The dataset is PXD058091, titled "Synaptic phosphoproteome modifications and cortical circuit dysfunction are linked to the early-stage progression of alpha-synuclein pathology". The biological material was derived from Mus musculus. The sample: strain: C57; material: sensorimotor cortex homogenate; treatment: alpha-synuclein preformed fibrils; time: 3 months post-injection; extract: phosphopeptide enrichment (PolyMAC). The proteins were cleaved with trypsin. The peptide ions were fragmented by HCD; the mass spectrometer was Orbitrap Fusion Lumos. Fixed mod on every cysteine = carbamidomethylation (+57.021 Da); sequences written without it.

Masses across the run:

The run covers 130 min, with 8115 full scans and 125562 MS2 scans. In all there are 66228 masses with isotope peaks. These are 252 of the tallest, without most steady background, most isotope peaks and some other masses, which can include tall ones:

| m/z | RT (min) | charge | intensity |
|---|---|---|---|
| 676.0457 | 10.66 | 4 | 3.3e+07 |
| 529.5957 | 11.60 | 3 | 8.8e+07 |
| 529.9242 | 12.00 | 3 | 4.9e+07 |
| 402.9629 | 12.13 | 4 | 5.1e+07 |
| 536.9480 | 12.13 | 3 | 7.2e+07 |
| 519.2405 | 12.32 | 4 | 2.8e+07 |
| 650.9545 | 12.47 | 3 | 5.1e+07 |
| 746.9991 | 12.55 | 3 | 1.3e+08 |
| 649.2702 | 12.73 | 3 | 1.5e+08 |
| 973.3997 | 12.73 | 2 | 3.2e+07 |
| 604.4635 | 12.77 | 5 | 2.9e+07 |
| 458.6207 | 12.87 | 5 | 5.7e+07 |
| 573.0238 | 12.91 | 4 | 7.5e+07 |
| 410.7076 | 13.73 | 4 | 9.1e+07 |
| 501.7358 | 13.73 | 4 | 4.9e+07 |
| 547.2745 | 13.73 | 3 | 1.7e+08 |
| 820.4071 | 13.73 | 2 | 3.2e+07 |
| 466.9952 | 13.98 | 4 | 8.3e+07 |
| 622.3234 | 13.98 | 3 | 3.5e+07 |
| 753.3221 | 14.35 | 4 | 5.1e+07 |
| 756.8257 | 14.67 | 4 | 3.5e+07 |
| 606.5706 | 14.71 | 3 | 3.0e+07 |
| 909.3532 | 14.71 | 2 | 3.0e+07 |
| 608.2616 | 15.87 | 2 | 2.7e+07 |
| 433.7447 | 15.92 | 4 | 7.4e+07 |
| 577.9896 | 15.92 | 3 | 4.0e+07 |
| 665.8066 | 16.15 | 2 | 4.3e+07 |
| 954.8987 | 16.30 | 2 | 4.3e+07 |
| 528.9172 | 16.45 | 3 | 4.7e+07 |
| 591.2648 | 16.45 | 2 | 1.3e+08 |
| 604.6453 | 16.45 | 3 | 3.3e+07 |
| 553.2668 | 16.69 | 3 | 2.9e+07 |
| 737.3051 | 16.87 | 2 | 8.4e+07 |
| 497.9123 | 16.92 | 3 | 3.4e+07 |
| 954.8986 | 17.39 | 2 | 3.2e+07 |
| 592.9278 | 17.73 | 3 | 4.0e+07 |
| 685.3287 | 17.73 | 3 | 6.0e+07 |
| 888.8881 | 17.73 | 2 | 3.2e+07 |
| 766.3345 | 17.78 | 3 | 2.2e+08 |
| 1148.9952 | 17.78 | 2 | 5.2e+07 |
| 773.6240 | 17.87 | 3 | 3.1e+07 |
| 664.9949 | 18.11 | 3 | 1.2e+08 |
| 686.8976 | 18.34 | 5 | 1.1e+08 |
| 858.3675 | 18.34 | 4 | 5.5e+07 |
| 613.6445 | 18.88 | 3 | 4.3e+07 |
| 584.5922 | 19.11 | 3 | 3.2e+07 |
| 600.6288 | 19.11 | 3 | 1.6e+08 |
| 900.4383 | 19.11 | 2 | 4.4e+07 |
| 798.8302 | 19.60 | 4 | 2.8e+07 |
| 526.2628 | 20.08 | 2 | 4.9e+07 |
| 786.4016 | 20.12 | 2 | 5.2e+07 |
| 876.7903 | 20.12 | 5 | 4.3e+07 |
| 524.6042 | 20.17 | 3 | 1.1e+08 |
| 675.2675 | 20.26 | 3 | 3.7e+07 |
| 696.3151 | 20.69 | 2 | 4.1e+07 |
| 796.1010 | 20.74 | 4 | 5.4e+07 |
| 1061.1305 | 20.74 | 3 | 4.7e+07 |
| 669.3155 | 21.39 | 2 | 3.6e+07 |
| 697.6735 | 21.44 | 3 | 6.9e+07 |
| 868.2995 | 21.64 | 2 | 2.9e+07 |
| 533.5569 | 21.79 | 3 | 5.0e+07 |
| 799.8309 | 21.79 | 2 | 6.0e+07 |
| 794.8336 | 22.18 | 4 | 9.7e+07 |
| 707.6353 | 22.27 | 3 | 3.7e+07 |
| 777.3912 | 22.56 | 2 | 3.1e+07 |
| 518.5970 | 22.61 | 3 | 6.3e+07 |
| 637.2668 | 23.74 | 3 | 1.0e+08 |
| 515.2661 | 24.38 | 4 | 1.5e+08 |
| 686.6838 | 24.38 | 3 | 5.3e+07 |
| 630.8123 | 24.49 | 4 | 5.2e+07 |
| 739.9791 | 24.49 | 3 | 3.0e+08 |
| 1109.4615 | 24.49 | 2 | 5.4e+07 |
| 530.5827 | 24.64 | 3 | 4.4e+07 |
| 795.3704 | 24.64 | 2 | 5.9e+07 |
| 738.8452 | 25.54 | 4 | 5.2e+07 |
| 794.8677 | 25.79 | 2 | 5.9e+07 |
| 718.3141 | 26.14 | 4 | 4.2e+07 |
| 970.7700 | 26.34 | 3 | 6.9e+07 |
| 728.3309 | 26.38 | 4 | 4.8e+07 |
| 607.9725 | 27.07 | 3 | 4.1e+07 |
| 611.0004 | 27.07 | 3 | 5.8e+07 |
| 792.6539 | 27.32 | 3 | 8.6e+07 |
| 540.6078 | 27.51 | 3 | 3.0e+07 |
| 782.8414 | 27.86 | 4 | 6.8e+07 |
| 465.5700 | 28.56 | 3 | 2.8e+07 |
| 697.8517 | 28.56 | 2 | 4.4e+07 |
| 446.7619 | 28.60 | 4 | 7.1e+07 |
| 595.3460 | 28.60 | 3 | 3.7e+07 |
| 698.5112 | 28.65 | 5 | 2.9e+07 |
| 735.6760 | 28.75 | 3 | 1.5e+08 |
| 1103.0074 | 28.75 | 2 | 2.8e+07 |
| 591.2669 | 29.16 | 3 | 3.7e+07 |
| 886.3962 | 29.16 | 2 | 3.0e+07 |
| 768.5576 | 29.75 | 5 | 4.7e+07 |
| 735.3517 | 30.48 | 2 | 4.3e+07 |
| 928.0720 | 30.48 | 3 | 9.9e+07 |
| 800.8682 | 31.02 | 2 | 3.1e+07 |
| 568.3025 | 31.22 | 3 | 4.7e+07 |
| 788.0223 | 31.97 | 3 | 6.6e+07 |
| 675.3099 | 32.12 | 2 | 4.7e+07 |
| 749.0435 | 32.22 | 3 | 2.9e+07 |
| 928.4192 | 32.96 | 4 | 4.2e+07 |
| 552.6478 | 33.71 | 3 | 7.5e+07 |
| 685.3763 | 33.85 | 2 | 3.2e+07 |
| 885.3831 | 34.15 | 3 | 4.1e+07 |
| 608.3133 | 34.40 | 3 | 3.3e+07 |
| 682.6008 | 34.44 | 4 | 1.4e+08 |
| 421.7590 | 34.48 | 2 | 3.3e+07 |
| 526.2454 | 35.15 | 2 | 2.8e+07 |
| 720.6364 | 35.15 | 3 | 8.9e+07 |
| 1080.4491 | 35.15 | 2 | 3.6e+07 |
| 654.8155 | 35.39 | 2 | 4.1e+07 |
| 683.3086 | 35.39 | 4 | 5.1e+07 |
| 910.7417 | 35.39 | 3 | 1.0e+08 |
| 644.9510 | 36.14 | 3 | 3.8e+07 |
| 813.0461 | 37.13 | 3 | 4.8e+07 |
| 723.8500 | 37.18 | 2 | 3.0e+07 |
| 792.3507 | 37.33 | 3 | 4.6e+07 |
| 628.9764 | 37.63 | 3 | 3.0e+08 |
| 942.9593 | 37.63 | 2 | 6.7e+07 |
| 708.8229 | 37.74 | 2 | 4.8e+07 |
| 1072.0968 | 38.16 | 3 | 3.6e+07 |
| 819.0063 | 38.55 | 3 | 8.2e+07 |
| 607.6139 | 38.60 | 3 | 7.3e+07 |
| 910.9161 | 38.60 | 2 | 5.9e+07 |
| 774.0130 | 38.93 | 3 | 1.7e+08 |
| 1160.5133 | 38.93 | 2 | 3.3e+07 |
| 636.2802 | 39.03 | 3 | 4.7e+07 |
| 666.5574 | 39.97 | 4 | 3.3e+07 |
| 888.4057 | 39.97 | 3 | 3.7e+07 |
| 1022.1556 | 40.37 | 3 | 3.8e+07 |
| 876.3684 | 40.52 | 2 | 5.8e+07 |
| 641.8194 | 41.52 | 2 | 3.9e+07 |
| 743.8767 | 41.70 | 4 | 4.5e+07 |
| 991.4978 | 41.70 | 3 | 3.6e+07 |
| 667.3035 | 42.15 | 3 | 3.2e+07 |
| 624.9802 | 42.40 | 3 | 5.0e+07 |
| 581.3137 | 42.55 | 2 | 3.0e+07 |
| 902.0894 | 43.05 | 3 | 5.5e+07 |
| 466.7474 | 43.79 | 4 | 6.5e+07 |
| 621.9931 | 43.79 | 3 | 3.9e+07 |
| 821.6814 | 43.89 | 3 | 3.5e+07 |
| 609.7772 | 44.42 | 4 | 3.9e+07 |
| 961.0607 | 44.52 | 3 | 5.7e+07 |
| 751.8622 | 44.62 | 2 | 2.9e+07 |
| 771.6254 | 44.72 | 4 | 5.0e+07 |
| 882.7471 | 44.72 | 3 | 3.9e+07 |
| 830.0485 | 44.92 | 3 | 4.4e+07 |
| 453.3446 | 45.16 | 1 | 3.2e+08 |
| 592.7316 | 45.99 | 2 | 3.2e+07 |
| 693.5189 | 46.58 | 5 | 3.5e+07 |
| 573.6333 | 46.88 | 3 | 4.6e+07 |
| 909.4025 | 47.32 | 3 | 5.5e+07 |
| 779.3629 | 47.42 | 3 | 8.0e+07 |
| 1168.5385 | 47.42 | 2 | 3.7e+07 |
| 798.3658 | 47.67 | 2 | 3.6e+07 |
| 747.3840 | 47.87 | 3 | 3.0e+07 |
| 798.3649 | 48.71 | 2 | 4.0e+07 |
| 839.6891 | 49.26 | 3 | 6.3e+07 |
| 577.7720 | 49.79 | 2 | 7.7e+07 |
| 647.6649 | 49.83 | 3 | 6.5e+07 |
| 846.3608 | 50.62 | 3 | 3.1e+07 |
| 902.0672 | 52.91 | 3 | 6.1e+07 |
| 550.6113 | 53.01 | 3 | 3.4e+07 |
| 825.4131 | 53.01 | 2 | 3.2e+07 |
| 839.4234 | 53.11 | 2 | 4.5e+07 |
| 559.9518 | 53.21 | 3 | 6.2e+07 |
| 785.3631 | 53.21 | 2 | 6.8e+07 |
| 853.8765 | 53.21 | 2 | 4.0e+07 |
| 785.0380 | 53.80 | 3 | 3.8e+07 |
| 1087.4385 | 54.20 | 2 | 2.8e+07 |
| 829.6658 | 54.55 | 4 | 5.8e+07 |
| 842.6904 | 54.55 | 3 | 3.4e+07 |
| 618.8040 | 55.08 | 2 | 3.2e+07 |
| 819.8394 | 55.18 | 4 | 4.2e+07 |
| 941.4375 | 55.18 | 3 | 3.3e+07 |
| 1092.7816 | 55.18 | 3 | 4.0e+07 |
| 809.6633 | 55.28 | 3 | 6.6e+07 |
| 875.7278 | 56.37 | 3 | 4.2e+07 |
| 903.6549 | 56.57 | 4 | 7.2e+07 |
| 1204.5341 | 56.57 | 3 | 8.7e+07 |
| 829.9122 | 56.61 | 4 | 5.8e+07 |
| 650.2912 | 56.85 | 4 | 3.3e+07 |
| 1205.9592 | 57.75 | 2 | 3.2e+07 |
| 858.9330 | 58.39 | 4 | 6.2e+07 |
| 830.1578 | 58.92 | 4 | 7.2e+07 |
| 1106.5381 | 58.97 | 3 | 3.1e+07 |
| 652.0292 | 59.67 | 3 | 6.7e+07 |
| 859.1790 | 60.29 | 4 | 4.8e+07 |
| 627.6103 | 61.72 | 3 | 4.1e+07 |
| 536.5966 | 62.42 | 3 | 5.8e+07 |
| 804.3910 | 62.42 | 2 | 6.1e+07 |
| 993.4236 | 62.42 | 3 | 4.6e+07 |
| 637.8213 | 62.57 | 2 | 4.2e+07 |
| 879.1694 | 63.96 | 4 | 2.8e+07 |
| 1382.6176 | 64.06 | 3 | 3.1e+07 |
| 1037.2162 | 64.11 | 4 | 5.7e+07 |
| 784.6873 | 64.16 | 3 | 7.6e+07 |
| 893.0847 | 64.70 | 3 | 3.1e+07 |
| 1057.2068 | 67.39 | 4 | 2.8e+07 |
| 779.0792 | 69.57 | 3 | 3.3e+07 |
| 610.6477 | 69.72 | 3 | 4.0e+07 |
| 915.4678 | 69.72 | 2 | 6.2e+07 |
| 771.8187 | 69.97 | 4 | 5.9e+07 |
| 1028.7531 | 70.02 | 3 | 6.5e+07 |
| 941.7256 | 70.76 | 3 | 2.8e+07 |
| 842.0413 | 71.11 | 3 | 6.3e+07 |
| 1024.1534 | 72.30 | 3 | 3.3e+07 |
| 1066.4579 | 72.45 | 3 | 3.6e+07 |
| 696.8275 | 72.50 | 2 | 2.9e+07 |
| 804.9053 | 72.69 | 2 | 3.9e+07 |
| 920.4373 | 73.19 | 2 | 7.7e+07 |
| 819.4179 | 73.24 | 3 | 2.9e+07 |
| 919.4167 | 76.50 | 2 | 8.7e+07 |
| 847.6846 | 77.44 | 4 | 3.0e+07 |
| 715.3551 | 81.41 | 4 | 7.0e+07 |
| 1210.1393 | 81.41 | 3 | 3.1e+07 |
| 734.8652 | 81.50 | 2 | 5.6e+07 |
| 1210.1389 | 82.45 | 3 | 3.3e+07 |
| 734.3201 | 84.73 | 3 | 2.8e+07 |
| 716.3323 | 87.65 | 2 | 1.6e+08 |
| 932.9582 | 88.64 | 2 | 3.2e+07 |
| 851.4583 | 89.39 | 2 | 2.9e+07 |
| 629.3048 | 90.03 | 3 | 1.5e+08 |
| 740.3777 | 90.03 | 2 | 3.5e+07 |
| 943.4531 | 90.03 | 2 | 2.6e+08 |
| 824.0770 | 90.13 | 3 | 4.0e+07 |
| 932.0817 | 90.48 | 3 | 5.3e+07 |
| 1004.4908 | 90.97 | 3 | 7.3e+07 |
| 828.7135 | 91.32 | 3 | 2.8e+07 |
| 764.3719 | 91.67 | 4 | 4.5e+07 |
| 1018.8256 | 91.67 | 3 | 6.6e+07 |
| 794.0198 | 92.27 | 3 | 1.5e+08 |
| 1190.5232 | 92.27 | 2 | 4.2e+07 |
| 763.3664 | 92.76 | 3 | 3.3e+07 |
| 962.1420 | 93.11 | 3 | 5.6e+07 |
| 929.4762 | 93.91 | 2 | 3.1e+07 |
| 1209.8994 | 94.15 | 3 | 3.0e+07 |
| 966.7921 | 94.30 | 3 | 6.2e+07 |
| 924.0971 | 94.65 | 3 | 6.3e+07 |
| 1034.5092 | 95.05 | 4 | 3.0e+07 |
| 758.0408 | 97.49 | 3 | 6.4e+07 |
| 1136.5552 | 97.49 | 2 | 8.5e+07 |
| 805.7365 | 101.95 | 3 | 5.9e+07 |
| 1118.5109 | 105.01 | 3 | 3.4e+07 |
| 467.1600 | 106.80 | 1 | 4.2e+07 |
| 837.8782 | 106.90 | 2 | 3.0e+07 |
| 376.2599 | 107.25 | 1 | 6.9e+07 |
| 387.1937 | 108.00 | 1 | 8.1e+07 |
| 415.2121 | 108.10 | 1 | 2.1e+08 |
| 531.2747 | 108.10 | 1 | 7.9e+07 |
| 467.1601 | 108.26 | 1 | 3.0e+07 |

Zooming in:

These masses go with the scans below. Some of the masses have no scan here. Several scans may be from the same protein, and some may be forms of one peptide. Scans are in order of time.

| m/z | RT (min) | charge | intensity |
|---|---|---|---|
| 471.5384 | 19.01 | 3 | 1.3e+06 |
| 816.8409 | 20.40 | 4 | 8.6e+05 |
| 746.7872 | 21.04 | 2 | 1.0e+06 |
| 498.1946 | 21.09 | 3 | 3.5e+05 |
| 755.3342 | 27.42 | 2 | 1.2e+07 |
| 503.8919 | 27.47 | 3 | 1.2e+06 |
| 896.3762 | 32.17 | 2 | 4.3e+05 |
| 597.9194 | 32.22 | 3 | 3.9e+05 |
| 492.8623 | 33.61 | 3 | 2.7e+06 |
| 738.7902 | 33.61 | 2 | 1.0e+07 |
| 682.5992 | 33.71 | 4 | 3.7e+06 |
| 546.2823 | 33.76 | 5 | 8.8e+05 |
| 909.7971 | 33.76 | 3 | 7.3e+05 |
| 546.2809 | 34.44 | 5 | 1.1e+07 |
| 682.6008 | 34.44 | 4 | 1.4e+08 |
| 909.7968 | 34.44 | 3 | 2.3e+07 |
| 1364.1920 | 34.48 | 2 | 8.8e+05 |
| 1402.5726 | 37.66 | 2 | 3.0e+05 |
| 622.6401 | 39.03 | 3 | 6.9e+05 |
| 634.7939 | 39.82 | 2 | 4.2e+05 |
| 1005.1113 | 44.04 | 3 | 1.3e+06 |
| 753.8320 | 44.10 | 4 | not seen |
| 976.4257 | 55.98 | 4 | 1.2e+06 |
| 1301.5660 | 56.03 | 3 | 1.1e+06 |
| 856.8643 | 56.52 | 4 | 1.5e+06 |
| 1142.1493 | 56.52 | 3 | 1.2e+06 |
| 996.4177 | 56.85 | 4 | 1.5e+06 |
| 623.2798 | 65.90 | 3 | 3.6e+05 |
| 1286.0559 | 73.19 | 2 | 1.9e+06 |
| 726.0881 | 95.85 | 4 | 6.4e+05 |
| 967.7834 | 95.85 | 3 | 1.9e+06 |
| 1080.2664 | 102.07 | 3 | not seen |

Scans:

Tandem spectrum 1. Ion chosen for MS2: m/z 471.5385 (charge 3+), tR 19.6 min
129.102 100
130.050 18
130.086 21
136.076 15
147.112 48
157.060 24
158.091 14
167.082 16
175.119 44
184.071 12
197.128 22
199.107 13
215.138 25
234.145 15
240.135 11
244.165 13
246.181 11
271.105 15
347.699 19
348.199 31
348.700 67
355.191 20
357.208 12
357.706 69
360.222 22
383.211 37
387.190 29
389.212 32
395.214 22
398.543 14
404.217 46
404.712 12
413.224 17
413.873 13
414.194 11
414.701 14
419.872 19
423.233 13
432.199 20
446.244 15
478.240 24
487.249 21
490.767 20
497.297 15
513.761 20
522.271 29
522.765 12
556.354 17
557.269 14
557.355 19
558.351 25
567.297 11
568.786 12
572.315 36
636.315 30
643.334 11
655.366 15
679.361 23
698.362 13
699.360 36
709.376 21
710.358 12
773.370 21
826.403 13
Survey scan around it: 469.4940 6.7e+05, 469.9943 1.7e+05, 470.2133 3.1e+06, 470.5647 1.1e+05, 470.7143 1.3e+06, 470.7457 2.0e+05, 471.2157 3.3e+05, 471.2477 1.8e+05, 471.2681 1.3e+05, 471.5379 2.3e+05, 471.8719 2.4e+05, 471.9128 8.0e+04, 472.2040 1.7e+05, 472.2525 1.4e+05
What it could be:
* GGSSAS[+79.9663]LHNSLM[+15.9949]R	0.45
* GGSS[+79.9663]ASLHNSLM[+15.9949]R	0.30
* GGS[+79.9663]SASLHNSLM[+15.9949]R	0.25
These differ only in where the modification sits.
Source protein: Sodium/potassium/calcium exchanger 2 (Slc24a2, Q8BUN9)
Matched peaks, assuming the first: 158.091 is y1-17, 175.119 is y1, 184.071 is b3-18, 271.105 is b4-18, 355.191 is y6-64^2, 387.190 is y6^2, 478.240 is y8-98^2, 513.761 is y9-98^2, 522.271 is y4, 572.315 is y5-64, 636.315 is y5, 709.376 is y6-64, 773.370 is y6

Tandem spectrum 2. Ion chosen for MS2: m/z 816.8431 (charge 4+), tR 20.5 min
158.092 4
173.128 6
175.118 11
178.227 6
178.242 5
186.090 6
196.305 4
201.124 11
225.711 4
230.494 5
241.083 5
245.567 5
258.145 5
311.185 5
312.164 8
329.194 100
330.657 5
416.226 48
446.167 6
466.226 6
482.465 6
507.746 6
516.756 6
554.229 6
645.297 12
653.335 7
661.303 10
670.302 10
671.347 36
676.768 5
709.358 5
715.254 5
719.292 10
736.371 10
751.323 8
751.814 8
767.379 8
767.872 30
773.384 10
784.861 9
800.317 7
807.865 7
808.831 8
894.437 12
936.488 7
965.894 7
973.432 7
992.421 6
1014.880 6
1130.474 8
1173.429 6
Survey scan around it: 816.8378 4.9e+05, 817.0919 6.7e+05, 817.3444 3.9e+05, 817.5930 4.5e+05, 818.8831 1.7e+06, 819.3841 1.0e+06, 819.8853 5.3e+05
What it could be:
* LSLQHTQQNADGQEDGESERNS[+79.9663]DGSGDPGR	0.45
* LSLQHTQQNADGQEDGES[+79.9663]ERNSDGSGDPGR	0.45
These differ only in where the modification sits.
Source protein: Carboxyl-terminal PDZ ligand of neuronal nitric oxide synthase protein (Nos1ap, Q9D3A8)
Matched peaks, assuming the first: 158.092 is y1-17, 173.128 is a2, 175.118 is y1, 201.124 is b2, 311.185 is y3-18, 312.164 is y3-17, 329.194 is y3, 516.756 is b9-18^2, 645.297 is y7, 715.254 is y20^3, 751.323 is y15-98^2, 800.317 is y15^2, 808.831 is y16-98^2, 936.488 is b8, 965.894 is y19-98^2, 1014.880 is y19^2

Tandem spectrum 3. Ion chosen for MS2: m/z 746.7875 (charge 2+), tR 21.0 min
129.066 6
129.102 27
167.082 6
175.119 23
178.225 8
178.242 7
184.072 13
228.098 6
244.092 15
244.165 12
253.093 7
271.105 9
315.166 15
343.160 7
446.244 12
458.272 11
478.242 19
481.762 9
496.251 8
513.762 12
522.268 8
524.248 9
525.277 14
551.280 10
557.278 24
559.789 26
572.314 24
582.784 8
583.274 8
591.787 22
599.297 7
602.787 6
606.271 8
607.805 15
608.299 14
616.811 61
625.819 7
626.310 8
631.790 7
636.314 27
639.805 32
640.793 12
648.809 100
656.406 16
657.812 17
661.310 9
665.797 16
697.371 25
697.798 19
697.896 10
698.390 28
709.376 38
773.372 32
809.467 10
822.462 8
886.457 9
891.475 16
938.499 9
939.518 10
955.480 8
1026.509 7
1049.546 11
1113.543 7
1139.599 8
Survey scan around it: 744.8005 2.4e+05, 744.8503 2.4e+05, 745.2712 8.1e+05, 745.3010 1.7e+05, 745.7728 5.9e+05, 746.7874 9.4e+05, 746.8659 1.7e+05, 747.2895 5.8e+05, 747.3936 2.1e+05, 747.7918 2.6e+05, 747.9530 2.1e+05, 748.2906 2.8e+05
What it could be:
* GGS[+79.9663]SAS[+79.9663]LHNSLM[+15.9949]R	0.99
Source protein: Sodium/potassium/calcium exchanger 2 (Slc24a2, Q8BUN9)
Matched peaks: 175.119 is y1, 184.072 is b3-98, 271.105 is b4-98, 315.166 is int NSL, 458.272 is y4-64, 478.242 is y8-98^2, 513.762 is y9-98^2, 522.268 is y4, 557.278 is y10-98^2, 572.314 is y5-64, 606.271 is y10^2, 636.314 is y5, 697.798 is parent-98^2, 709.376 is y6-64, 773.372 is y6, 822.462 is y7-64, 886.457 is y7, 955.480 is y8-98, 1026.509 is y9-98, 1113.543 is y10-98

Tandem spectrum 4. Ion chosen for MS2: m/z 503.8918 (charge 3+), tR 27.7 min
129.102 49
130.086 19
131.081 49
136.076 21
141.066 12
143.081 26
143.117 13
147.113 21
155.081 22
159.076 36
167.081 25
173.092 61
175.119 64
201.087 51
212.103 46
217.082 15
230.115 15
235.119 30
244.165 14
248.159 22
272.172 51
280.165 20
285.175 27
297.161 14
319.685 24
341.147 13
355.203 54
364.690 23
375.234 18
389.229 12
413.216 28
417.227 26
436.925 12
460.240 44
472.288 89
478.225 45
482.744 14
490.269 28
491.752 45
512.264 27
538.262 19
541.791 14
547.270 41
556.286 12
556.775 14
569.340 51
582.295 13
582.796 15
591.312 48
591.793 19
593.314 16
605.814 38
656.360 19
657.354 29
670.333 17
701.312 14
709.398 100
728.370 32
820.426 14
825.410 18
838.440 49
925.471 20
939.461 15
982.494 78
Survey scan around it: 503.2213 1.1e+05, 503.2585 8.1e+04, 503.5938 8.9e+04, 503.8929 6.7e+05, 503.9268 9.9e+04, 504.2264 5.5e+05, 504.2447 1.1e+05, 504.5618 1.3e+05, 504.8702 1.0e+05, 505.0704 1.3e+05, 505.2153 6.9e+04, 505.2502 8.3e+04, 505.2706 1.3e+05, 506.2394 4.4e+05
What it could be:
* ASAAEGSEAS[+79.9663]PPSLR	0.99
Source protein: Kelch repeat and BTB domain-containing protein 11 (Kbtbd11, Q8BNW9)
Matched peaks: 131.081 is a2, 141.066 is b2-18, 143.081 is int AA, 159.076 is b2, 173.092 is int AE-28, 175.119 is y1, 201.087 is int AE, 212.103 is b3-18, 217.082 is int SE, 230.115 is b3, 285.175 is y5^2, 319.685 is y6-98^2, 355.203 is y7-98^2, 375.234 is y3, 472.288 is y4, 491.752 is y10-98^2, 569.340 is y5, 591.793 is y12-98^2, 709.398 is y7-98, 838.440 is y8-98, 925.471 is y9-98, 982.494 is y10-98

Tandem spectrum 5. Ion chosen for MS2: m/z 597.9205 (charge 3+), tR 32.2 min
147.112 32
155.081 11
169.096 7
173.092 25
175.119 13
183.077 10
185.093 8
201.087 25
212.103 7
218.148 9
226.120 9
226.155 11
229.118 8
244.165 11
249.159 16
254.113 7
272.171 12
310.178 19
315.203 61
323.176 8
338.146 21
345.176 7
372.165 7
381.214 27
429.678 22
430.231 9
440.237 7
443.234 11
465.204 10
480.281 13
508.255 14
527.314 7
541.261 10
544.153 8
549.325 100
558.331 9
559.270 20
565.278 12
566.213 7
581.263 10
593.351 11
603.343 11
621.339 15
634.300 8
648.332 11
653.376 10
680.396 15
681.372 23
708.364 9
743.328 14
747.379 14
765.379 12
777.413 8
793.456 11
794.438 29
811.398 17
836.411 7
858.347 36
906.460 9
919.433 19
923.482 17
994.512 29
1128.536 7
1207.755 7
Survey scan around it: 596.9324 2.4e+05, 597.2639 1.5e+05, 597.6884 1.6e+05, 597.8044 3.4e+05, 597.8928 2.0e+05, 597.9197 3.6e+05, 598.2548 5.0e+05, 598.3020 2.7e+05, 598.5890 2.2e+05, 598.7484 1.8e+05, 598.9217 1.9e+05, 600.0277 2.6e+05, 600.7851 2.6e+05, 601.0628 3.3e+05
What it could be:
* AEHLGLSGADS[+79.9663]DEDPAK	0.99
Source protein: Protein cordon-bleu (Cobl, Q5NBX1)
Matched peaks: 147.112 is y1, 173.092 is a2, 183.077 is b2-18, 201.087 is b2, 218.148 is y2, 226.120 is b4^2, 315.203 is y3, 338.146 is b3, 372.165 is y7-98^2, 429.678 is y8-98^2, 430.231 is y4, 465.204 is y9-98^2, 508.255 is b5, 541.261 is y5-18, 559.270 is y5, 621.339 is b6, 708.364 is b7, 743.328 is y7-98, 747.379 is b8-18, 765.379 is b8, 836.411 is b9, 858.347 is y8-98
Probably co-isolated: EAAENSLVAYK, 2+, precursor 597.80. Ions: 310.178 is y2, 381.214 is y3, 480.281 is y4, 680.396 is y6, 794.438 is y7, 923.482 is y8

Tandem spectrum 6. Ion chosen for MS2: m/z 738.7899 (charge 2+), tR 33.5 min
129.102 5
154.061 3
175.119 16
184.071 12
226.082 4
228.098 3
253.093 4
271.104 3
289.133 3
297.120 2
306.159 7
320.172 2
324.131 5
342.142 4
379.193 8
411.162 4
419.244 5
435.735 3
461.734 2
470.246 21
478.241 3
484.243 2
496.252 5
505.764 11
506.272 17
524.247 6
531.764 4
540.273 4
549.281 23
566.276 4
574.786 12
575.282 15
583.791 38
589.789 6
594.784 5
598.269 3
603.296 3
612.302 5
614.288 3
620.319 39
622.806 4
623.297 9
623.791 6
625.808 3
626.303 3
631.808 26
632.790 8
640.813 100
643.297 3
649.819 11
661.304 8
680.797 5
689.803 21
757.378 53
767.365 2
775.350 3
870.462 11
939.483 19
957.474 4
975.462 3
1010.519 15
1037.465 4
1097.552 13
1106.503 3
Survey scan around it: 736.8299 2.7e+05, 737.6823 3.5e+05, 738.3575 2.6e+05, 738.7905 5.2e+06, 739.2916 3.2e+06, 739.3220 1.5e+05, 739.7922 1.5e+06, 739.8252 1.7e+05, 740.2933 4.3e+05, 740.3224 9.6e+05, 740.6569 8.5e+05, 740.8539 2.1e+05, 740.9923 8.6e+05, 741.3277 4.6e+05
Against scan 3, this peptide measures about 16.00 Da lighter. Recurring here: that scan's y1. Moved by the same mass, divided by the ion's charge: scan 3's y4 to 506.272, y5 to 620.319, y6 to 757.378, y7 to 870.462, y10^2 to 598.269.
What it could be:
* GGS[+79.9663]SAS[+79.9663]LHNSLMR	0.99
Source protein: Sodium/potassium/calcium exchanger 2 (Slc24a2, Q8BUN9)
Matched peaks: 175.119 is y1, 184.071 is b3-98, 271.104 is b4-98, 289.133 is y2-17, 306.159 is y2, 342.142 is b5-98, 379.193 is y6^2, 419.244 is y3, 435.735 is y7^2, 470.246 is y8-98^2, 505.764 is y9-98^2, 506.272 is y4, 549.281 is y10-98^2, 598.269 is y10^2, 603.296 is y5-17, 620.319 is y5, 689.803 is parent-98^2, 757.378 is y6, 870.462 is y7, 939.483 is y8-98, 1010.519 is y9-98, 1037.465 is y8, 1097.552 is y10-98

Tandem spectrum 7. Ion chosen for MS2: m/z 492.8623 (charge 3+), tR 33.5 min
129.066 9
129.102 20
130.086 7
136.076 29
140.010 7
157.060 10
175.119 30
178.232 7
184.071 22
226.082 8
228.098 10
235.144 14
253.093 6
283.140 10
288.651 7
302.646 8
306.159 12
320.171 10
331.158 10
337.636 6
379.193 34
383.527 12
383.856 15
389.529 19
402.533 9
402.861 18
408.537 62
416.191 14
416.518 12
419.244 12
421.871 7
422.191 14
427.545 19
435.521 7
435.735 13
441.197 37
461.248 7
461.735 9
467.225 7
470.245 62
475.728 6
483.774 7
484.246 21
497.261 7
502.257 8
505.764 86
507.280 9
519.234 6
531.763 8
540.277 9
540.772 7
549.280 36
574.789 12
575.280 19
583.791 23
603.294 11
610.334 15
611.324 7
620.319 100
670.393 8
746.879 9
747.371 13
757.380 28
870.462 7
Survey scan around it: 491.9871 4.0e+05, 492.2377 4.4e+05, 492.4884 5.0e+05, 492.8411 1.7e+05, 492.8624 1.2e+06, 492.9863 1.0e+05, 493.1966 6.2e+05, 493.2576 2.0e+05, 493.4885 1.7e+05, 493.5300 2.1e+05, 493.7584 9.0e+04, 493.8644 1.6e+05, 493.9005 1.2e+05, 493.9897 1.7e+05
Same neutral mass as scan 6, at another charge and at about the same time. Shared peaks include that scan's y1, y2, y3, y5, y6, y6^2, y7 and y7^2.
What it could be:
* GGS[+79.9663]SAS[+79.9663]LHNSLMR	0.95
Source protein: Sodium/potassium/calcium exchanger 2 (Slc24a2, Q8BUN9)
Matched peaks: 175.119 is y1, 184.071 is b3-98, 306.159 is y2, 379.193 is y6^2, 419.244 is y3, 435.735 is y7^2, 470.245 is y8-98^2, 505.764 is y9-98^2, 519.234 is y8^2, 549.280 is y10-98^2, 603.294 is y5-17, 620.319 is y5, 757.380 is y6, 870.462 is y7

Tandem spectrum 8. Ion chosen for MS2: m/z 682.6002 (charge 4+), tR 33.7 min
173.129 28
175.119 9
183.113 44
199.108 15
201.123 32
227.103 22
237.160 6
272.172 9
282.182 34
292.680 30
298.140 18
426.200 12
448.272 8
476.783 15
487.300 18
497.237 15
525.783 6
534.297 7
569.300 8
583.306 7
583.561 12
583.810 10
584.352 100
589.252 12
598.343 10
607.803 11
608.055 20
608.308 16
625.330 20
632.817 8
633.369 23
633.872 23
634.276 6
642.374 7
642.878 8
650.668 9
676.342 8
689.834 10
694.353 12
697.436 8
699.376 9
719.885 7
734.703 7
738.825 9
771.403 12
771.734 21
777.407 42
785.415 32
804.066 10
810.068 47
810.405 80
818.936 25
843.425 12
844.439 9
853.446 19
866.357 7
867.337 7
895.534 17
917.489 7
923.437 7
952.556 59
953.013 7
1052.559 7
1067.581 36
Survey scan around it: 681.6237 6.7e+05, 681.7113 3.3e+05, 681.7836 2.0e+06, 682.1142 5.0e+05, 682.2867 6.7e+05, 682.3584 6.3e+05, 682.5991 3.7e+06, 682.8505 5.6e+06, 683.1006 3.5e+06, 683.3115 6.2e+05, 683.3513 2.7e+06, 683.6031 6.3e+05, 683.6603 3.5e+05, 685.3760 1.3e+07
What it could be:
* VTVPEAQAKS[+79.9663]PTAGDKDGPTLPSKPR	0.98
Source protein: Sodium/potassium/calcium exchanger 2 (Slc24a2, Q8BUN9)
Matched peaks: 173.129 is a2, 175.119 is y1, 183.113 is b2-18, 199.108 is int PT, 201.123 is b2, 227.103 is int PE, 272.172 is y2, 282.182 is b3-18, 292.680 is y5^2, 298.140 is int PEA, 426.200 is int PEAQ, 448.272 is y8^2, 476.783 is y9^2, 487.300 is y4, 497.237 is int PEAQA, 525.783 is y10-17^2, 534.297 is y10^2, 584.352 is y5, 598.343 is y11^2, 607.803 is y23^4, 608.055 is y23^4 M+1, 608.308 is y23^4 M+2, 625.330 is int PEAQAK, 697.436 is y6, 719.885 is y14^2, 734.703 is y21^3, 810.068 is y23^3, 810.405 is y23^3 M+1, 818.936 is y16^2, 853.446 is y17-98^2, 895.534 is y8, 917.489 is y18-98^2, 952.556 is y9, 953.013 is y19-98^2, 1052.559 is y21-98^2, 1067.581 is y10

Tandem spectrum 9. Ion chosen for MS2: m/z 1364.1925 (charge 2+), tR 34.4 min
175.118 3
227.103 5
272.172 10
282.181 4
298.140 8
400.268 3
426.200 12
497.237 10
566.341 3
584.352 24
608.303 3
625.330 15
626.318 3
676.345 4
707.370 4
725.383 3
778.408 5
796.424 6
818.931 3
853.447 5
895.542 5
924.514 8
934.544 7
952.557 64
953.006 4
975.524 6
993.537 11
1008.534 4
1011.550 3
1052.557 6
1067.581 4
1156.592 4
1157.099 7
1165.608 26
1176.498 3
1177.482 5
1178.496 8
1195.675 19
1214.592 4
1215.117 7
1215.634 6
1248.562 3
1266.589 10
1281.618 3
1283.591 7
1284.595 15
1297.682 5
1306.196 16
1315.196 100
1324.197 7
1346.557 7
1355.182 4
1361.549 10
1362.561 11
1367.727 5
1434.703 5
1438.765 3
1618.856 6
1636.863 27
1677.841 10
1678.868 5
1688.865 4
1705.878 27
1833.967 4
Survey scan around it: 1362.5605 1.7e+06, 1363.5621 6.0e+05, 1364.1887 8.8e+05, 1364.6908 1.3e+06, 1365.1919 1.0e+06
The same neutral mass as scan 8, in a different charge state. The peaks in common include scan 8's y1, y2, y5, y8, y9, y10 and y16^2.
What it could be:
* VTVPEAQAKS[+79.9663]PTAGDKDGPTLPSKPR	0.98
Source protein: Sodium/potassium/calcium exchanger 2 (Slc24a2, Q8BUN9)
Matched peaks: 175.118 is y1, 227.103 is int PE, 272.172 is y2, 282.181 is b3-18, 298.140 is int PEA, 400.268 is y3, 426.200 is int PEAQ, 497.237 is int PEAQA, 566.341 is y5-18, 584.352 is y5, 625.330 is int PEAQAK, 707.370 is b7-18, 725.383 is b7, 778.408 is b8-18, 796.424 is b8, 818.931 is y16^2, 853.447 is y17-98^2, 895.542 is y8, 924.514 is b9, 934.544 is y9-18, 952.557 is y9, 953.006 is y19-98^2, 993.537 is b10-98, 1052.557 is y21-98^2, 1067.581 is y10, 1165.608 is y23-98^2, 1195.675 is y11, 1214.592 is y23^2, 1315.196 is parent-98^2, 1355.182 is parent-18^2, 1367.727 is y13, 1434.703 is b15-98, 1438.765 is y14, 1618.856 is y16-18, 1636.863 is y16, 1677.841 is b17-98, 1705.878 is y17-98, 1833.967 is y18-98

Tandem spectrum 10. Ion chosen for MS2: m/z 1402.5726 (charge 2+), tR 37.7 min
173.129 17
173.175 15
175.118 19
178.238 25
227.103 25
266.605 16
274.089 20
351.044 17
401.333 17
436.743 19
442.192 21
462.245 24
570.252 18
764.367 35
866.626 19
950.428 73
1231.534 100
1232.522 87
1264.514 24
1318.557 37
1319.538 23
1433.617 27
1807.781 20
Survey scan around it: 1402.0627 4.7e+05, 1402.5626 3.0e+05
What it could be:
* SLEPESQQSSAENSPS[+79.9663]DGESSQTWR picked at isotope +1	0.85
Source protein: Protein HID1 (Hid1, Q8R1F6)
Matched peaks: 173.129 is a2, 175.118 is y1, 227.103 is int EP, 442.192 is int PESQ, 462.245 is y3, 570.252 is int PESQQ, 764.367 is y6, 950.428 is y8, 1231.534 is y11-98, 1318.557 is y12-98

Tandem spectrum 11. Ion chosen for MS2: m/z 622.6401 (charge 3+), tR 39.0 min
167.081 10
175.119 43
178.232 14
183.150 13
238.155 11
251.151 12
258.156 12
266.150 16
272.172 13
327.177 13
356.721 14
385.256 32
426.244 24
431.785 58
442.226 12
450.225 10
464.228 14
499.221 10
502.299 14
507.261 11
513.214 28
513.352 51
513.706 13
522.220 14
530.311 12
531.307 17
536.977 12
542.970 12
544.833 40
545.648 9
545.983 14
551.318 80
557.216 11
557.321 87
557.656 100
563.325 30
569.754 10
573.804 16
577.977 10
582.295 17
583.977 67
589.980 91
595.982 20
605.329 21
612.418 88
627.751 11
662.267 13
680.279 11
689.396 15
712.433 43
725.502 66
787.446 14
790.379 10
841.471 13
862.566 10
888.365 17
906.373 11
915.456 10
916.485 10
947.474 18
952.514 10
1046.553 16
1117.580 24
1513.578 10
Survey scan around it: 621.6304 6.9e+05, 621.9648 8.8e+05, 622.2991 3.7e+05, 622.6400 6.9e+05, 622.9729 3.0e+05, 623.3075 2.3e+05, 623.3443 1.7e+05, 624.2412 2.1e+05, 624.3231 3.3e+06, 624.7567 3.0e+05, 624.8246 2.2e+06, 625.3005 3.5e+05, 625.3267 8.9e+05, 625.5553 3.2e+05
What it could be:
* RTS[+79.9663]VSS[+79.9663]PEHLVKPLR	0.65
* RTS[+79.9663]VS[+79.9663]SPEHLVKPLR	0.20
* RTSVS[+79.9663]S[+79.9663]PEHLVKPLR	0.10
These differ only in where the modification sits.
Source protein: DENN domain containing 1A (Dennd1a, A2ALU3)
Matched peaks, assuming the first: 175.119 is y1, 258.156 is b2, 327.177 is b3-98, 385.256 is y3, 426.244 is b4-98, 431.785 is y7^2, 513.352 is y4, 522.220 is b9-98^2, 544.833 is y9^2, 589.980 is parent-98^3, 612.418 is y5, 627.751 is b10^2, 680.279 is b6-98, 725.502 is y6, 862.566 is y7, 906.373 is b8-98

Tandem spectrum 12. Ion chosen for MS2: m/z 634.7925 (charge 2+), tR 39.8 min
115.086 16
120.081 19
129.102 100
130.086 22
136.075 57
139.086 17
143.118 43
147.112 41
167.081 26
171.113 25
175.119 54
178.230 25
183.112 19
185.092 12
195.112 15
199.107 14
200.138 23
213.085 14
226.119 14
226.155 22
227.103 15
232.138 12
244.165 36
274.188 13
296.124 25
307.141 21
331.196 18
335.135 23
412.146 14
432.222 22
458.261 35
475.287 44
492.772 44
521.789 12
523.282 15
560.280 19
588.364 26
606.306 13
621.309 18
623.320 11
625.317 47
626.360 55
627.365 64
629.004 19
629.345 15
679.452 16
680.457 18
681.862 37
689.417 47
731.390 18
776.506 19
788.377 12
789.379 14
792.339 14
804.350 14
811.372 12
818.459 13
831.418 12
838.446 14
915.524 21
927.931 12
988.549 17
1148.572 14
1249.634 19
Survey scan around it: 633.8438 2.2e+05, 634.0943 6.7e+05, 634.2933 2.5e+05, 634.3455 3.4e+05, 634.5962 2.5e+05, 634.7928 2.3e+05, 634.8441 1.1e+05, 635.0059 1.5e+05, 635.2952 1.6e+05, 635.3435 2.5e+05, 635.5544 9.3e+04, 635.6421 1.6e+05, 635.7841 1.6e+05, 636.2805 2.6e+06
What it could be:
* EGS[+79.9663]PETLTNLK	0.99
Source protein: Very-long-chain (3R)-3-hydroxyacyl-CoA dehydratase 3 (Hacd3, Q8K2C9)
Matched peaks: 129.102 is y1-18, 130.086 is y1-17, 147.112 is y1, 458.261 is y8^2, 475.287 is y4, 492.772 is y9-98^2, 689.417 is y6, 818.459 is y7

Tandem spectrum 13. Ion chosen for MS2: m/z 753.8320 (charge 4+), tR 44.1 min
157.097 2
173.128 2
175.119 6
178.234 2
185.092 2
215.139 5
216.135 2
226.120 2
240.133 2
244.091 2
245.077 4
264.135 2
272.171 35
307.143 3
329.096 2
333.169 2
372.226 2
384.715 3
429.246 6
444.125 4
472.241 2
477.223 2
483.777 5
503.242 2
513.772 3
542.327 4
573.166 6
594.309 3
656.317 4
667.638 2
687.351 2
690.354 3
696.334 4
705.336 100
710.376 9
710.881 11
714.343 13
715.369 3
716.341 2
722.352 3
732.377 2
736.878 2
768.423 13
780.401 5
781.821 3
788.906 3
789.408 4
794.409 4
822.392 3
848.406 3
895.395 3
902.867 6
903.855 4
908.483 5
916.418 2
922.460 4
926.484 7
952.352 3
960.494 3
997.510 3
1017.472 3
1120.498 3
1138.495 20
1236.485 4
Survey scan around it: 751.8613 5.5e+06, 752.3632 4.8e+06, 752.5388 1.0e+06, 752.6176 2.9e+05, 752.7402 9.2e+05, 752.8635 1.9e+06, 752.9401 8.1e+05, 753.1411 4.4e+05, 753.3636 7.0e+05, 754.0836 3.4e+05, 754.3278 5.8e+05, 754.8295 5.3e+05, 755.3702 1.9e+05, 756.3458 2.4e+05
What it could be:
* SKDKWSTDQEDGS[+79.9663]DQDLAGTPELGPQK	0.55
* SKDKWST[+79.9663]DQEDGSDQDLAGTPELGPQK	0.15
* SKDKWS[+79.9663]TDQEDGSDQDLAGTPELGPQK	0.10
* S[+79.9663]KDKWSTDQEDGSDQDLAGTPELGPQK	0.05
These differ only in where the modification sits.
Source protein: Protein cordon-bleu (Cobl, Q5NBX1)
Matched peaks, assuming the first: 216.135 is b2, 372.226 is y3, 384.715 is y7^2, 429.246 is y4, 542.327 is y5, 714.343 is b6-18, 732.377 is b6, 768.423 is y7, 895.395 is y17-18^2, 902.867 is b16-98^2, 908.483 is y9-18, 926.484 is y9

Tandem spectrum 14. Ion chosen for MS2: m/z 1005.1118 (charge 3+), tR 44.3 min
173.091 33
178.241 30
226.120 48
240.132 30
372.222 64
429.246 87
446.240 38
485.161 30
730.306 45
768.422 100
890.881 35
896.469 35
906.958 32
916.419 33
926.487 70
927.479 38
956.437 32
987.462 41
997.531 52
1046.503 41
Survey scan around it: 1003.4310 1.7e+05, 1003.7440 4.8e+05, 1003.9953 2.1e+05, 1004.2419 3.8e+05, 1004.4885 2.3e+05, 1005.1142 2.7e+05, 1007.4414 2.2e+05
What it could be:
* S[+79.9663]KDKWSTDQEDGSDQDLAGTPELGPQK picked at isotope +1	0.25
* SKDKWSTDQEDGS[+79.9663]DQDLAGTPELGPQK picked at isotope +1	0.15
* SKDKWS[+79.9663]TDQEDGSDQDLAGTPELGPQK picked at isotope +1	0.15
* SKDKWST[+79.9663]DQEDGSDQDLAGTPELGPQK picked at isotope +1	0.05
These differ only in where the modification sits.
Source protein: Protein cordon-bleu (Cobl, Q5NBX1), if the peptide is right
Matched peaks, assuming the first: 226.120 is int PQ, 372.222 is y3, 429.246 is y4, 768.422 is y7, 926.487 is y9, 997.531 is y10

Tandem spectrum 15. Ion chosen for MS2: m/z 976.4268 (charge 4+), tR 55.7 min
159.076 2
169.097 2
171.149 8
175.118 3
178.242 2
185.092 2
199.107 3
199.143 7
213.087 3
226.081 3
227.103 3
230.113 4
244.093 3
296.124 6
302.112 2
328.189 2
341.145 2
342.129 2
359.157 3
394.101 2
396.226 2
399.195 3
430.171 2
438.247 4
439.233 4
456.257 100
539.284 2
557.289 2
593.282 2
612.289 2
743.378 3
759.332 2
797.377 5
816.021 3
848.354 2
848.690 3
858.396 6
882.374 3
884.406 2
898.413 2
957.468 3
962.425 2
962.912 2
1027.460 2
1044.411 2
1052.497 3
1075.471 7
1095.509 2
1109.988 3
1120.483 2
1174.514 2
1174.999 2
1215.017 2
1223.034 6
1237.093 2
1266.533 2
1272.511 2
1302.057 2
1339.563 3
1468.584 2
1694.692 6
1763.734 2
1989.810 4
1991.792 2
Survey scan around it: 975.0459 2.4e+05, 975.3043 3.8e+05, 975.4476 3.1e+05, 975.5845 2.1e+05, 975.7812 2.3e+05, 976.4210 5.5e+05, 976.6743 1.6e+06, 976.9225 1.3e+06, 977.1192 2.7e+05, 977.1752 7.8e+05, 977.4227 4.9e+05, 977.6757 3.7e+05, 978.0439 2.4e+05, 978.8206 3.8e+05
What it could be:
* VVETQWDVSSAASPES[+79.9663]PEECARPEEPASPEDPPSR	0.98
Source protein: Kelch repeat and BTB domain-containing protein 11 (Kbtbd11, Q8BNW9)
Matched peaks: 159.076 is int SA, 169.097 is int PA, 171.149 is a2, 175.118 is y1, 185.092 is int SP, 199.107 is int PE-28, 199.143 is b2, 213.087 is int DP, 227.103 is int PE, 230.113 is int TQ, 302.112 is int WD, 328.189 is b3, 341.145 is int ETQ-18, 342.129 is int PED, 359.157 is int ETQ, 394.101 is int PES[+79.9663], 399.195 is y7^2, 430.171 is int QWD, 438.247 is y4-18, 439.233 is y4-17, 456.257 is y4, 539.284 is b5-18, 557.289 is b5, 743.378 is b6, 797.377 is y7, 848.354 is y22^3, 848.690 is y22^3 M+1, 858.396 is b7, 884.406 is y8, 957.468 is b8, 962.425 is y17^2, 1027.460 is b9-17, 1052.497 is y10, 1075.471 is y19^2, 1109.988 is y20-98^2, 1174.514 is y21-98^2, 1223.034 is y22-98^2, 1266.533 is y23-98^2, 1302.057 is y24-98^2, 1763.734 is b32-18^2

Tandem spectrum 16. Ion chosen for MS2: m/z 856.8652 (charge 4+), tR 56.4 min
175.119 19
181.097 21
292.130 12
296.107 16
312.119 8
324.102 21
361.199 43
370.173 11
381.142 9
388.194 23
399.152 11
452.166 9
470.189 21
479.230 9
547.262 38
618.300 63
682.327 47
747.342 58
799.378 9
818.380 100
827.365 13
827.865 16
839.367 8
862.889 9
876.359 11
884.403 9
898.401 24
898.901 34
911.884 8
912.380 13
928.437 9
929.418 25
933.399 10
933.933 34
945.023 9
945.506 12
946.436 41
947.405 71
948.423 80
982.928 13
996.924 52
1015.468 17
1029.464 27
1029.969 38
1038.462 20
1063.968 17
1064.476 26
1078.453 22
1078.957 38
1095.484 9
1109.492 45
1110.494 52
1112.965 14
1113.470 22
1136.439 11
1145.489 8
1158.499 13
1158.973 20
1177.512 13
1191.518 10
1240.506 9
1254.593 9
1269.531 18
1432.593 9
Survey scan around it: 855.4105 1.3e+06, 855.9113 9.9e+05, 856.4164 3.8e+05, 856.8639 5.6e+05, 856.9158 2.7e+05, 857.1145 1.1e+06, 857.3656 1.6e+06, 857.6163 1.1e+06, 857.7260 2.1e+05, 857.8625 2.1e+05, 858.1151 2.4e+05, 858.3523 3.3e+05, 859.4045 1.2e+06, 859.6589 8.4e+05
What it could be:
* SGSRPQS[+79.9663]PSGDAESRGDAAVYCYQAEAGEWR	0.95
Source protein: Kelch repeat and BTB domain-containing protein 11 (Kbtbd11, Q8BNW9)
Matched peaks: 175.119 is y1, 292.130 is int YQ, 296.107 is int YC-28, 324.102 is int YC, 361.199 is y2, 388.194 is b4, 547.262 is y4, 618.300 is y5, 682.327 is b7-98, 747.342 is y6, 818.380 is y7, 827.365 is b17-98^2, 827.865 is b17-98^2 M+1, 862.889 is b18-98^2, 876.359 is b17^2, 898.401 is b19-98^2, 898.901 is b19-98^2 M+1, 929.418 is y8-17, 946.436 is y8, 996.924 is b20^2, 1029.464 is b21-98^2, 1029.969 is b21-98^2 M+1, 1038.462 is b11-98, 1078.453 is b21^2, 1078.957 is b21^2 M+1, 1109.492 is y9, 1110.494 is y9 M+1, 1136.439 is b11, 1269.531 is y10, 1432.593 is y11

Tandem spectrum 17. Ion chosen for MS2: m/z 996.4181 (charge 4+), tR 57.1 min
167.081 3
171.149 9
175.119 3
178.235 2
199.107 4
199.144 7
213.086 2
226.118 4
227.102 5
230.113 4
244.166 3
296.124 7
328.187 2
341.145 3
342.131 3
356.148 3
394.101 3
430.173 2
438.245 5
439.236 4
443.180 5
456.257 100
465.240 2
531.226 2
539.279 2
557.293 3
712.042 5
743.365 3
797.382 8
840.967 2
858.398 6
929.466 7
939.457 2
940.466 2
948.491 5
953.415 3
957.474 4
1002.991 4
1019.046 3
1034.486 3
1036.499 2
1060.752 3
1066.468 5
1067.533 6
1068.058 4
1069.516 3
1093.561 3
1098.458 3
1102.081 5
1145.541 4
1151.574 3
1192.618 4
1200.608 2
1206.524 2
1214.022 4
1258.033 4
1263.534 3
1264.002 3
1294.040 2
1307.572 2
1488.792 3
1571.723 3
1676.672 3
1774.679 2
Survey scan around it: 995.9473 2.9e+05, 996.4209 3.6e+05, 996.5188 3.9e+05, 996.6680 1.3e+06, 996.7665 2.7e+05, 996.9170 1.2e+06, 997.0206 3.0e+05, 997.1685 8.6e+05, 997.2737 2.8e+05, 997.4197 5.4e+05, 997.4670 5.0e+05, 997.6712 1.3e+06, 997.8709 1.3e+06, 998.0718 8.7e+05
What it could be:
* VVETQWDVSSAAS[+79.9663]PESPEECARPEEPAS[+79.9663]PEDPPSR	0.35
* VVETQWDVSSAASPES[+79.9663]PEECARPEEPAS[+79.9663]PEDPPSR	0.30
* VVETQWDVSS[+79.9663]AASPESPEECARPEEPAS[+79.9663]PEDPPSR	0.10
* VVETQWDVS[+79.9663]SAASPESPEECARPEEPAS[+79.9663]PEDPPSR	0.10
These differ only in where the modification sits.
Source protein: Kelch repeat and BTB domain-containing protein 11 (Kbtbd11, Q8BNW9)
Matched peaks, assuming the first: 171.149 is a2, 175.119 is y1, 199.107 is int PE-28, 199.144 is b2, 213.086 is int DP, 227.102 is int PE, 230.113 is int TQ, 328.187 is b3, 342.131 is int PED, 356.148 is int PEE, 394.101 is int S[+79.9663]PE, 430.173 is int QWD, 438.245 is y4-18, 439.236 is y4-17, 443.180 is int ESPE, 456.257 is y4, 539.279 is b5-18, 557.293 is b5, 743.365 is b6, 797.382 is y7, 858.398 is b7, 939.457 is b8-18, 940.466 is b8-18 M+1, 953.415 is y17-98^2, 957.474 is b8, 1034.486 is y10-98, 1066.468 is y19-98^2

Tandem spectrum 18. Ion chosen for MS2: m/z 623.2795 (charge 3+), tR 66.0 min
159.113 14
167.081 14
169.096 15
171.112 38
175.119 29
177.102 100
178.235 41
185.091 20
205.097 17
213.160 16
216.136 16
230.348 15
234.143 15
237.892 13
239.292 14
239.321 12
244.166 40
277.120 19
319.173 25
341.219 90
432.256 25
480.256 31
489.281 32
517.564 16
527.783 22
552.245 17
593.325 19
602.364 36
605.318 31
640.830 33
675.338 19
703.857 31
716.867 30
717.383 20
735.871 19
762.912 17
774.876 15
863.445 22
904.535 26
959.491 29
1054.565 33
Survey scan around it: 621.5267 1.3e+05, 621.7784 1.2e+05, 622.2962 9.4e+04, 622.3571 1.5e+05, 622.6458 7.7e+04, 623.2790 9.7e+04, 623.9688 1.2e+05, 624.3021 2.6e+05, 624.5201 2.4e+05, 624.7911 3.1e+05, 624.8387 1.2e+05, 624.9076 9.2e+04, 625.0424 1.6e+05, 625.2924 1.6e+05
What it could be:
* GFDTS[+79.9663]PEHSLDLGISGR	0.95
Source protein: E1A-binding protein p400 (Ep400, Q8CHI8)
Matched peaks: 175.119 is y1, 177.102 is a2, 205.097 is b2, 319.173 is y3, 432.256 is y4, 489.281 is y5, 527.783 is y10^2, 602.364 is y6, 640.830 is y12^2, 675.338 is y13-98^2, 717.383 is y7, 1054.565 is y10

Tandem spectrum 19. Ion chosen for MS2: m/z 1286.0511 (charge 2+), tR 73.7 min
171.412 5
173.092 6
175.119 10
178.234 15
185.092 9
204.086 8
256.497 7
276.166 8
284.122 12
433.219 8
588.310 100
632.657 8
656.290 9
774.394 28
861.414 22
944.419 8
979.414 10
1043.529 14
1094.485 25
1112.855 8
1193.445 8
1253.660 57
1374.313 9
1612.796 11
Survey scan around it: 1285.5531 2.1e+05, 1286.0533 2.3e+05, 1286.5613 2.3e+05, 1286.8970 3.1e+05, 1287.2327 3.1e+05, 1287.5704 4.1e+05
What it could be:
* ATETAEEEDDQPLS[+79.9663]LSWPTNTR picked at isotope +1	0.85
Source protein: Sodium/potassium/calcium exchanger 2 (Slc24a2, Q8BUN9)
Matched peaks: 173.092 is b2, 175.119 is y1, 276.166 is y2, 284.122 is b3-18, 588.310 is y5, 774.394 is y6, 861.414 is y7, 1043.529 is y9-98, 1253.660 is y11-98

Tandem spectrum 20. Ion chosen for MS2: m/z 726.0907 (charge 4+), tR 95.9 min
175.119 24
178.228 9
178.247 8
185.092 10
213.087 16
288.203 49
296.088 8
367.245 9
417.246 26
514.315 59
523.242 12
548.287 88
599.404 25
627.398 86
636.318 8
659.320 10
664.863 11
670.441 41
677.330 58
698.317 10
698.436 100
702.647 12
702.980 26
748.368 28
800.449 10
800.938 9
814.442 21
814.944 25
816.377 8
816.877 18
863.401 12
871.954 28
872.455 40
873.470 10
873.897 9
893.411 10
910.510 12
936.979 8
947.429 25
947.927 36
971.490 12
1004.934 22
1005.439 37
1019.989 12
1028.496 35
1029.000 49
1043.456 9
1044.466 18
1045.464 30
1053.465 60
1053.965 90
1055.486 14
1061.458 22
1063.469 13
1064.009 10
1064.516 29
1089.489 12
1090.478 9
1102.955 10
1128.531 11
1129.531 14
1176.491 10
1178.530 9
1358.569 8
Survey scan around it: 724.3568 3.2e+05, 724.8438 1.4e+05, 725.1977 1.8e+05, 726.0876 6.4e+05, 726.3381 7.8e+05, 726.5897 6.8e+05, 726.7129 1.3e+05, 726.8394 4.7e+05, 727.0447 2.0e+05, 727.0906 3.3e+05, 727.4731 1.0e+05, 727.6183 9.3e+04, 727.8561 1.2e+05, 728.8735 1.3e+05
What it could be:
* RPLFLAPDFDRWLDES[+79.9663]DAEMELR	0.99
Source protein: Very-long-chain (3R)-3-hydroxyacyl-CoA dehydratase 3 (Hacd3, Q8K2C9)
Matched peaks: 175.119 is y1, 185.092 is int PD-28, 213.087 is int PD, 288.203 is y2, 367.245 is b3, 417.246 is y3, 514.315 is b4, 548.287 is y4, 599.404 is a5, 627.398 is b5, 659.320 is y5-18, 664.863 is b11^2, 670.441 is a6, 677.330 is y5, 698.436 is b6, 748.368 is y6, 814.442 is b13^2, 814.944 is b13^2 M+1, 816.377 is y13-98^2, 863.401 is y7, 871.954 is b14^2, 872.455 is b14^2 M+1, 873.897 is y14-98^2, 910.510 is b8, 947.429 is y15-98^2, 947.927 is y15-98^2 M+1, 1004.934 is y16-98^2, 1005.439 is y16-98^2 M+1, 1028.496 is b17-98^2, 1029.000 is b17-98^2 M+1, 1053.465 is y17-98^2, 1053.965 is y17-98^2 M+1, 1061.458 is y9-98, 1176.491 is y10-98

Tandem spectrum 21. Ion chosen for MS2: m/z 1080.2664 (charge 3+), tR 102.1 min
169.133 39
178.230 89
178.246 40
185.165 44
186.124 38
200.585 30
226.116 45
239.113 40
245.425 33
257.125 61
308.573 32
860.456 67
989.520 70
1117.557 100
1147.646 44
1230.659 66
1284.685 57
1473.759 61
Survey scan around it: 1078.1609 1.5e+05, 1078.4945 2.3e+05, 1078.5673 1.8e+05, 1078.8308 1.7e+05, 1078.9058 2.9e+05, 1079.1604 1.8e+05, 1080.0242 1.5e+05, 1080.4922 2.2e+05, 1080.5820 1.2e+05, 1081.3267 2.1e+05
What it could be: no confident match

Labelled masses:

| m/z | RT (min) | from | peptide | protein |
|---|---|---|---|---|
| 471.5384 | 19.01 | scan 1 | GGSSAS[+79.9663]LHNSLM[+15.9949]R (site uncertain) | Slc24a2 |
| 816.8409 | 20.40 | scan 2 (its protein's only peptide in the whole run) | LSLQHTQQNADGQEDGESERNS[+79.9663]DGSGDPGR (site uncertain) | Nos1ap (rests on one peptide) |
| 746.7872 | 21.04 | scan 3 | GGS[+79.9663]SAS[+79.9663]LHNSLM[+15.9949]R | Slc24a2 |
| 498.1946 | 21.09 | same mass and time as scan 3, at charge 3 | GGS[+79.9663]SAS[+79.9663]LHNSLM[+15.9949]R | Slc24a2 |
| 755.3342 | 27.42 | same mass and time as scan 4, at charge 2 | ASAAEGSEAS[+79.9663]PPSLR | Kbtbd11 |
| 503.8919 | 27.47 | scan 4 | ASAAEGSEAS[+79.9663]PPSLR | Kbtbd11 |
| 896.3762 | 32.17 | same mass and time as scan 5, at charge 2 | AEHLGLSGADS[+79.9663]DEDPAK | Cobl |
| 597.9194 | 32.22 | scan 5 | AEHLGLSGADS[+79.9663]DEDPAK | Cobl |
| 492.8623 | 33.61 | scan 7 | GGS[+79.9663]SAS[+79.9663]LHNSLMR | Slc24a2 |
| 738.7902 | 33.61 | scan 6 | GGS[+79.9663]SAS[+79.9663]LHNSLMR | Slc24a2 |
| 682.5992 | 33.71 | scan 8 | VTVPEAQAKS[+79.9663]PTAGDKDGPTLPSKPR | Slc24a2 |
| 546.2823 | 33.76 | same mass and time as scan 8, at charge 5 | VTVPEAQAKS[+79.9663]PTAGDKDGPTLPSKPR | Slc24a2 |
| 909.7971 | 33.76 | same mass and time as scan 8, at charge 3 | VTVPEAQAKS[+79.9663]PTAGDKDGPTLPSKPR | Slc24a2 |
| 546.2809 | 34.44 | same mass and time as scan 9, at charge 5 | VTVPEAQAKS[+79.9663]PTAGDKDGPTLPSKPR | Slc24a2 |
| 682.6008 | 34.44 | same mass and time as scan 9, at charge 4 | VTVPEAQAKS[+79.9663]PTAGDKDGPTLPSKPR | Slc24a2 |
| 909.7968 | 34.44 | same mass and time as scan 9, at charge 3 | VTVPEAQAKS[+79.9663]PTAGDKDGPTLPSKPR | Slc24a2 |
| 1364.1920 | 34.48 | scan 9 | VTVPEAQAKS[+79.9663]PTAGDKDGPTLPSKPR | Slc24a2 |
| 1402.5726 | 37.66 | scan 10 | SLEPESQQSSAENSPS[+79.9663]DGESSQTWR picked at isotope +1 | Hid1 |
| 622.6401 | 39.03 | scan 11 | RTS[+79.9663]VSS[+79.9663]PEHLVKPLR (site uncertain) | Dennd1a |
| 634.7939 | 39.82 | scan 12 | EGS[+79.9663]PETLTNLK | Hacd3 |
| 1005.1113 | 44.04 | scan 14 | S[+79.9663]KDKWSTDQEDGSDQDLAGTPELGPQK picked at isotope +1 (only a guess) | Cobl, if the peptide is right |
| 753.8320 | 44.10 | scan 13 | SKDKWSTDQEDGS[+79.9663]DQDLAGTPELGPQK (site uncertain) | Cobl |
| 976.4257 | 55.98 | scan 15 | VVETQWDVSSAASPES[+79.9663]PEECARPEEPASPEDPPSR | Kbtbd11 |
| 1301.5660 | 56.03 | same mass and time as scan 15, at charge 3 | VVETQWDVSSAASPES[+79.9663]PEECARPEEPASPEDPPSR | Kbtbd11 |
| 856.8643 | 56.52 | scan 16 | SGSRPQS[+79.9663]PSGDAESRGDAAVYCYQAEAGEWR | Kbtbd11 |
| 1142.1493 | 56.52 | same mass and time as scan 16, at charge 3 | SGSRPQS[+79.9663]PSGDAESRGDAAVYCYQAEAGEWR | Kbtbd11 |
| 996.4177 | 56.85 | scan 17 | VVETQWDVSSAAS[+79.9663]PESPEECARPEEPAS[+79.9663]PEDPPSR (site uncertain) | Kbtbd11 |
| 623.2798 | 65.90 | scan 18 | GFDTS[+79.9663]PEHSLDLGISGR | Ep400 |
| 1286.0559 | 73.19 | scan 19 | ATETAEEEDDQPLS[+79.9663]LSWPTNTR picked at isotope +1 | Slc24a2 |
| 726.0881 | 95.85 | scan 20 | RPLFLAPDFDRWLDES[+79.9663]DAEMELR | Hacd3 |
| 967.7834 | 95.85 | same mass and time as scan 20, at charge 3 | RPLFLAPDFDRWLDES[+79.9663]DAEMELR | Hacd3 |
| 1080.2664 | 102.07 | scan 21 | unassigned | - |

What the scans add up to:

- Scans 1, 3, 6, 7, 8, 9 and 19: 3 peptides of Sodium/potassium/calcium exchanger 2 (Slc24a2, Q8BUN9). These scans cover residues 303-328, 332-344 and 452-473 of its 666 residues.
- Scans 4, 15, 16 and 17: 3 peptides of Kelch repeat and BTB domain-containing protein 11 (Kbtbd11, Q8BNW9). These scans cover residues 61-75, 80-114 and 314-344 of its 633 residues.
- Scans 5 and 13: 2 peptides of Protein cordon-bleu (Cobl, Q5NBX1). These scans cover residues 262-278 and 503-529 of its 1337 residues. Scan 14 may belong here too.
- Scans 12 and 20: 2 peptides of Very-long-chain (3R)-3-hydroxyacyl-CoA dehydratase 3 (Hacd3, Q8K2C9). These scans cover residues 99-121 and 136-146 of its 362 residues.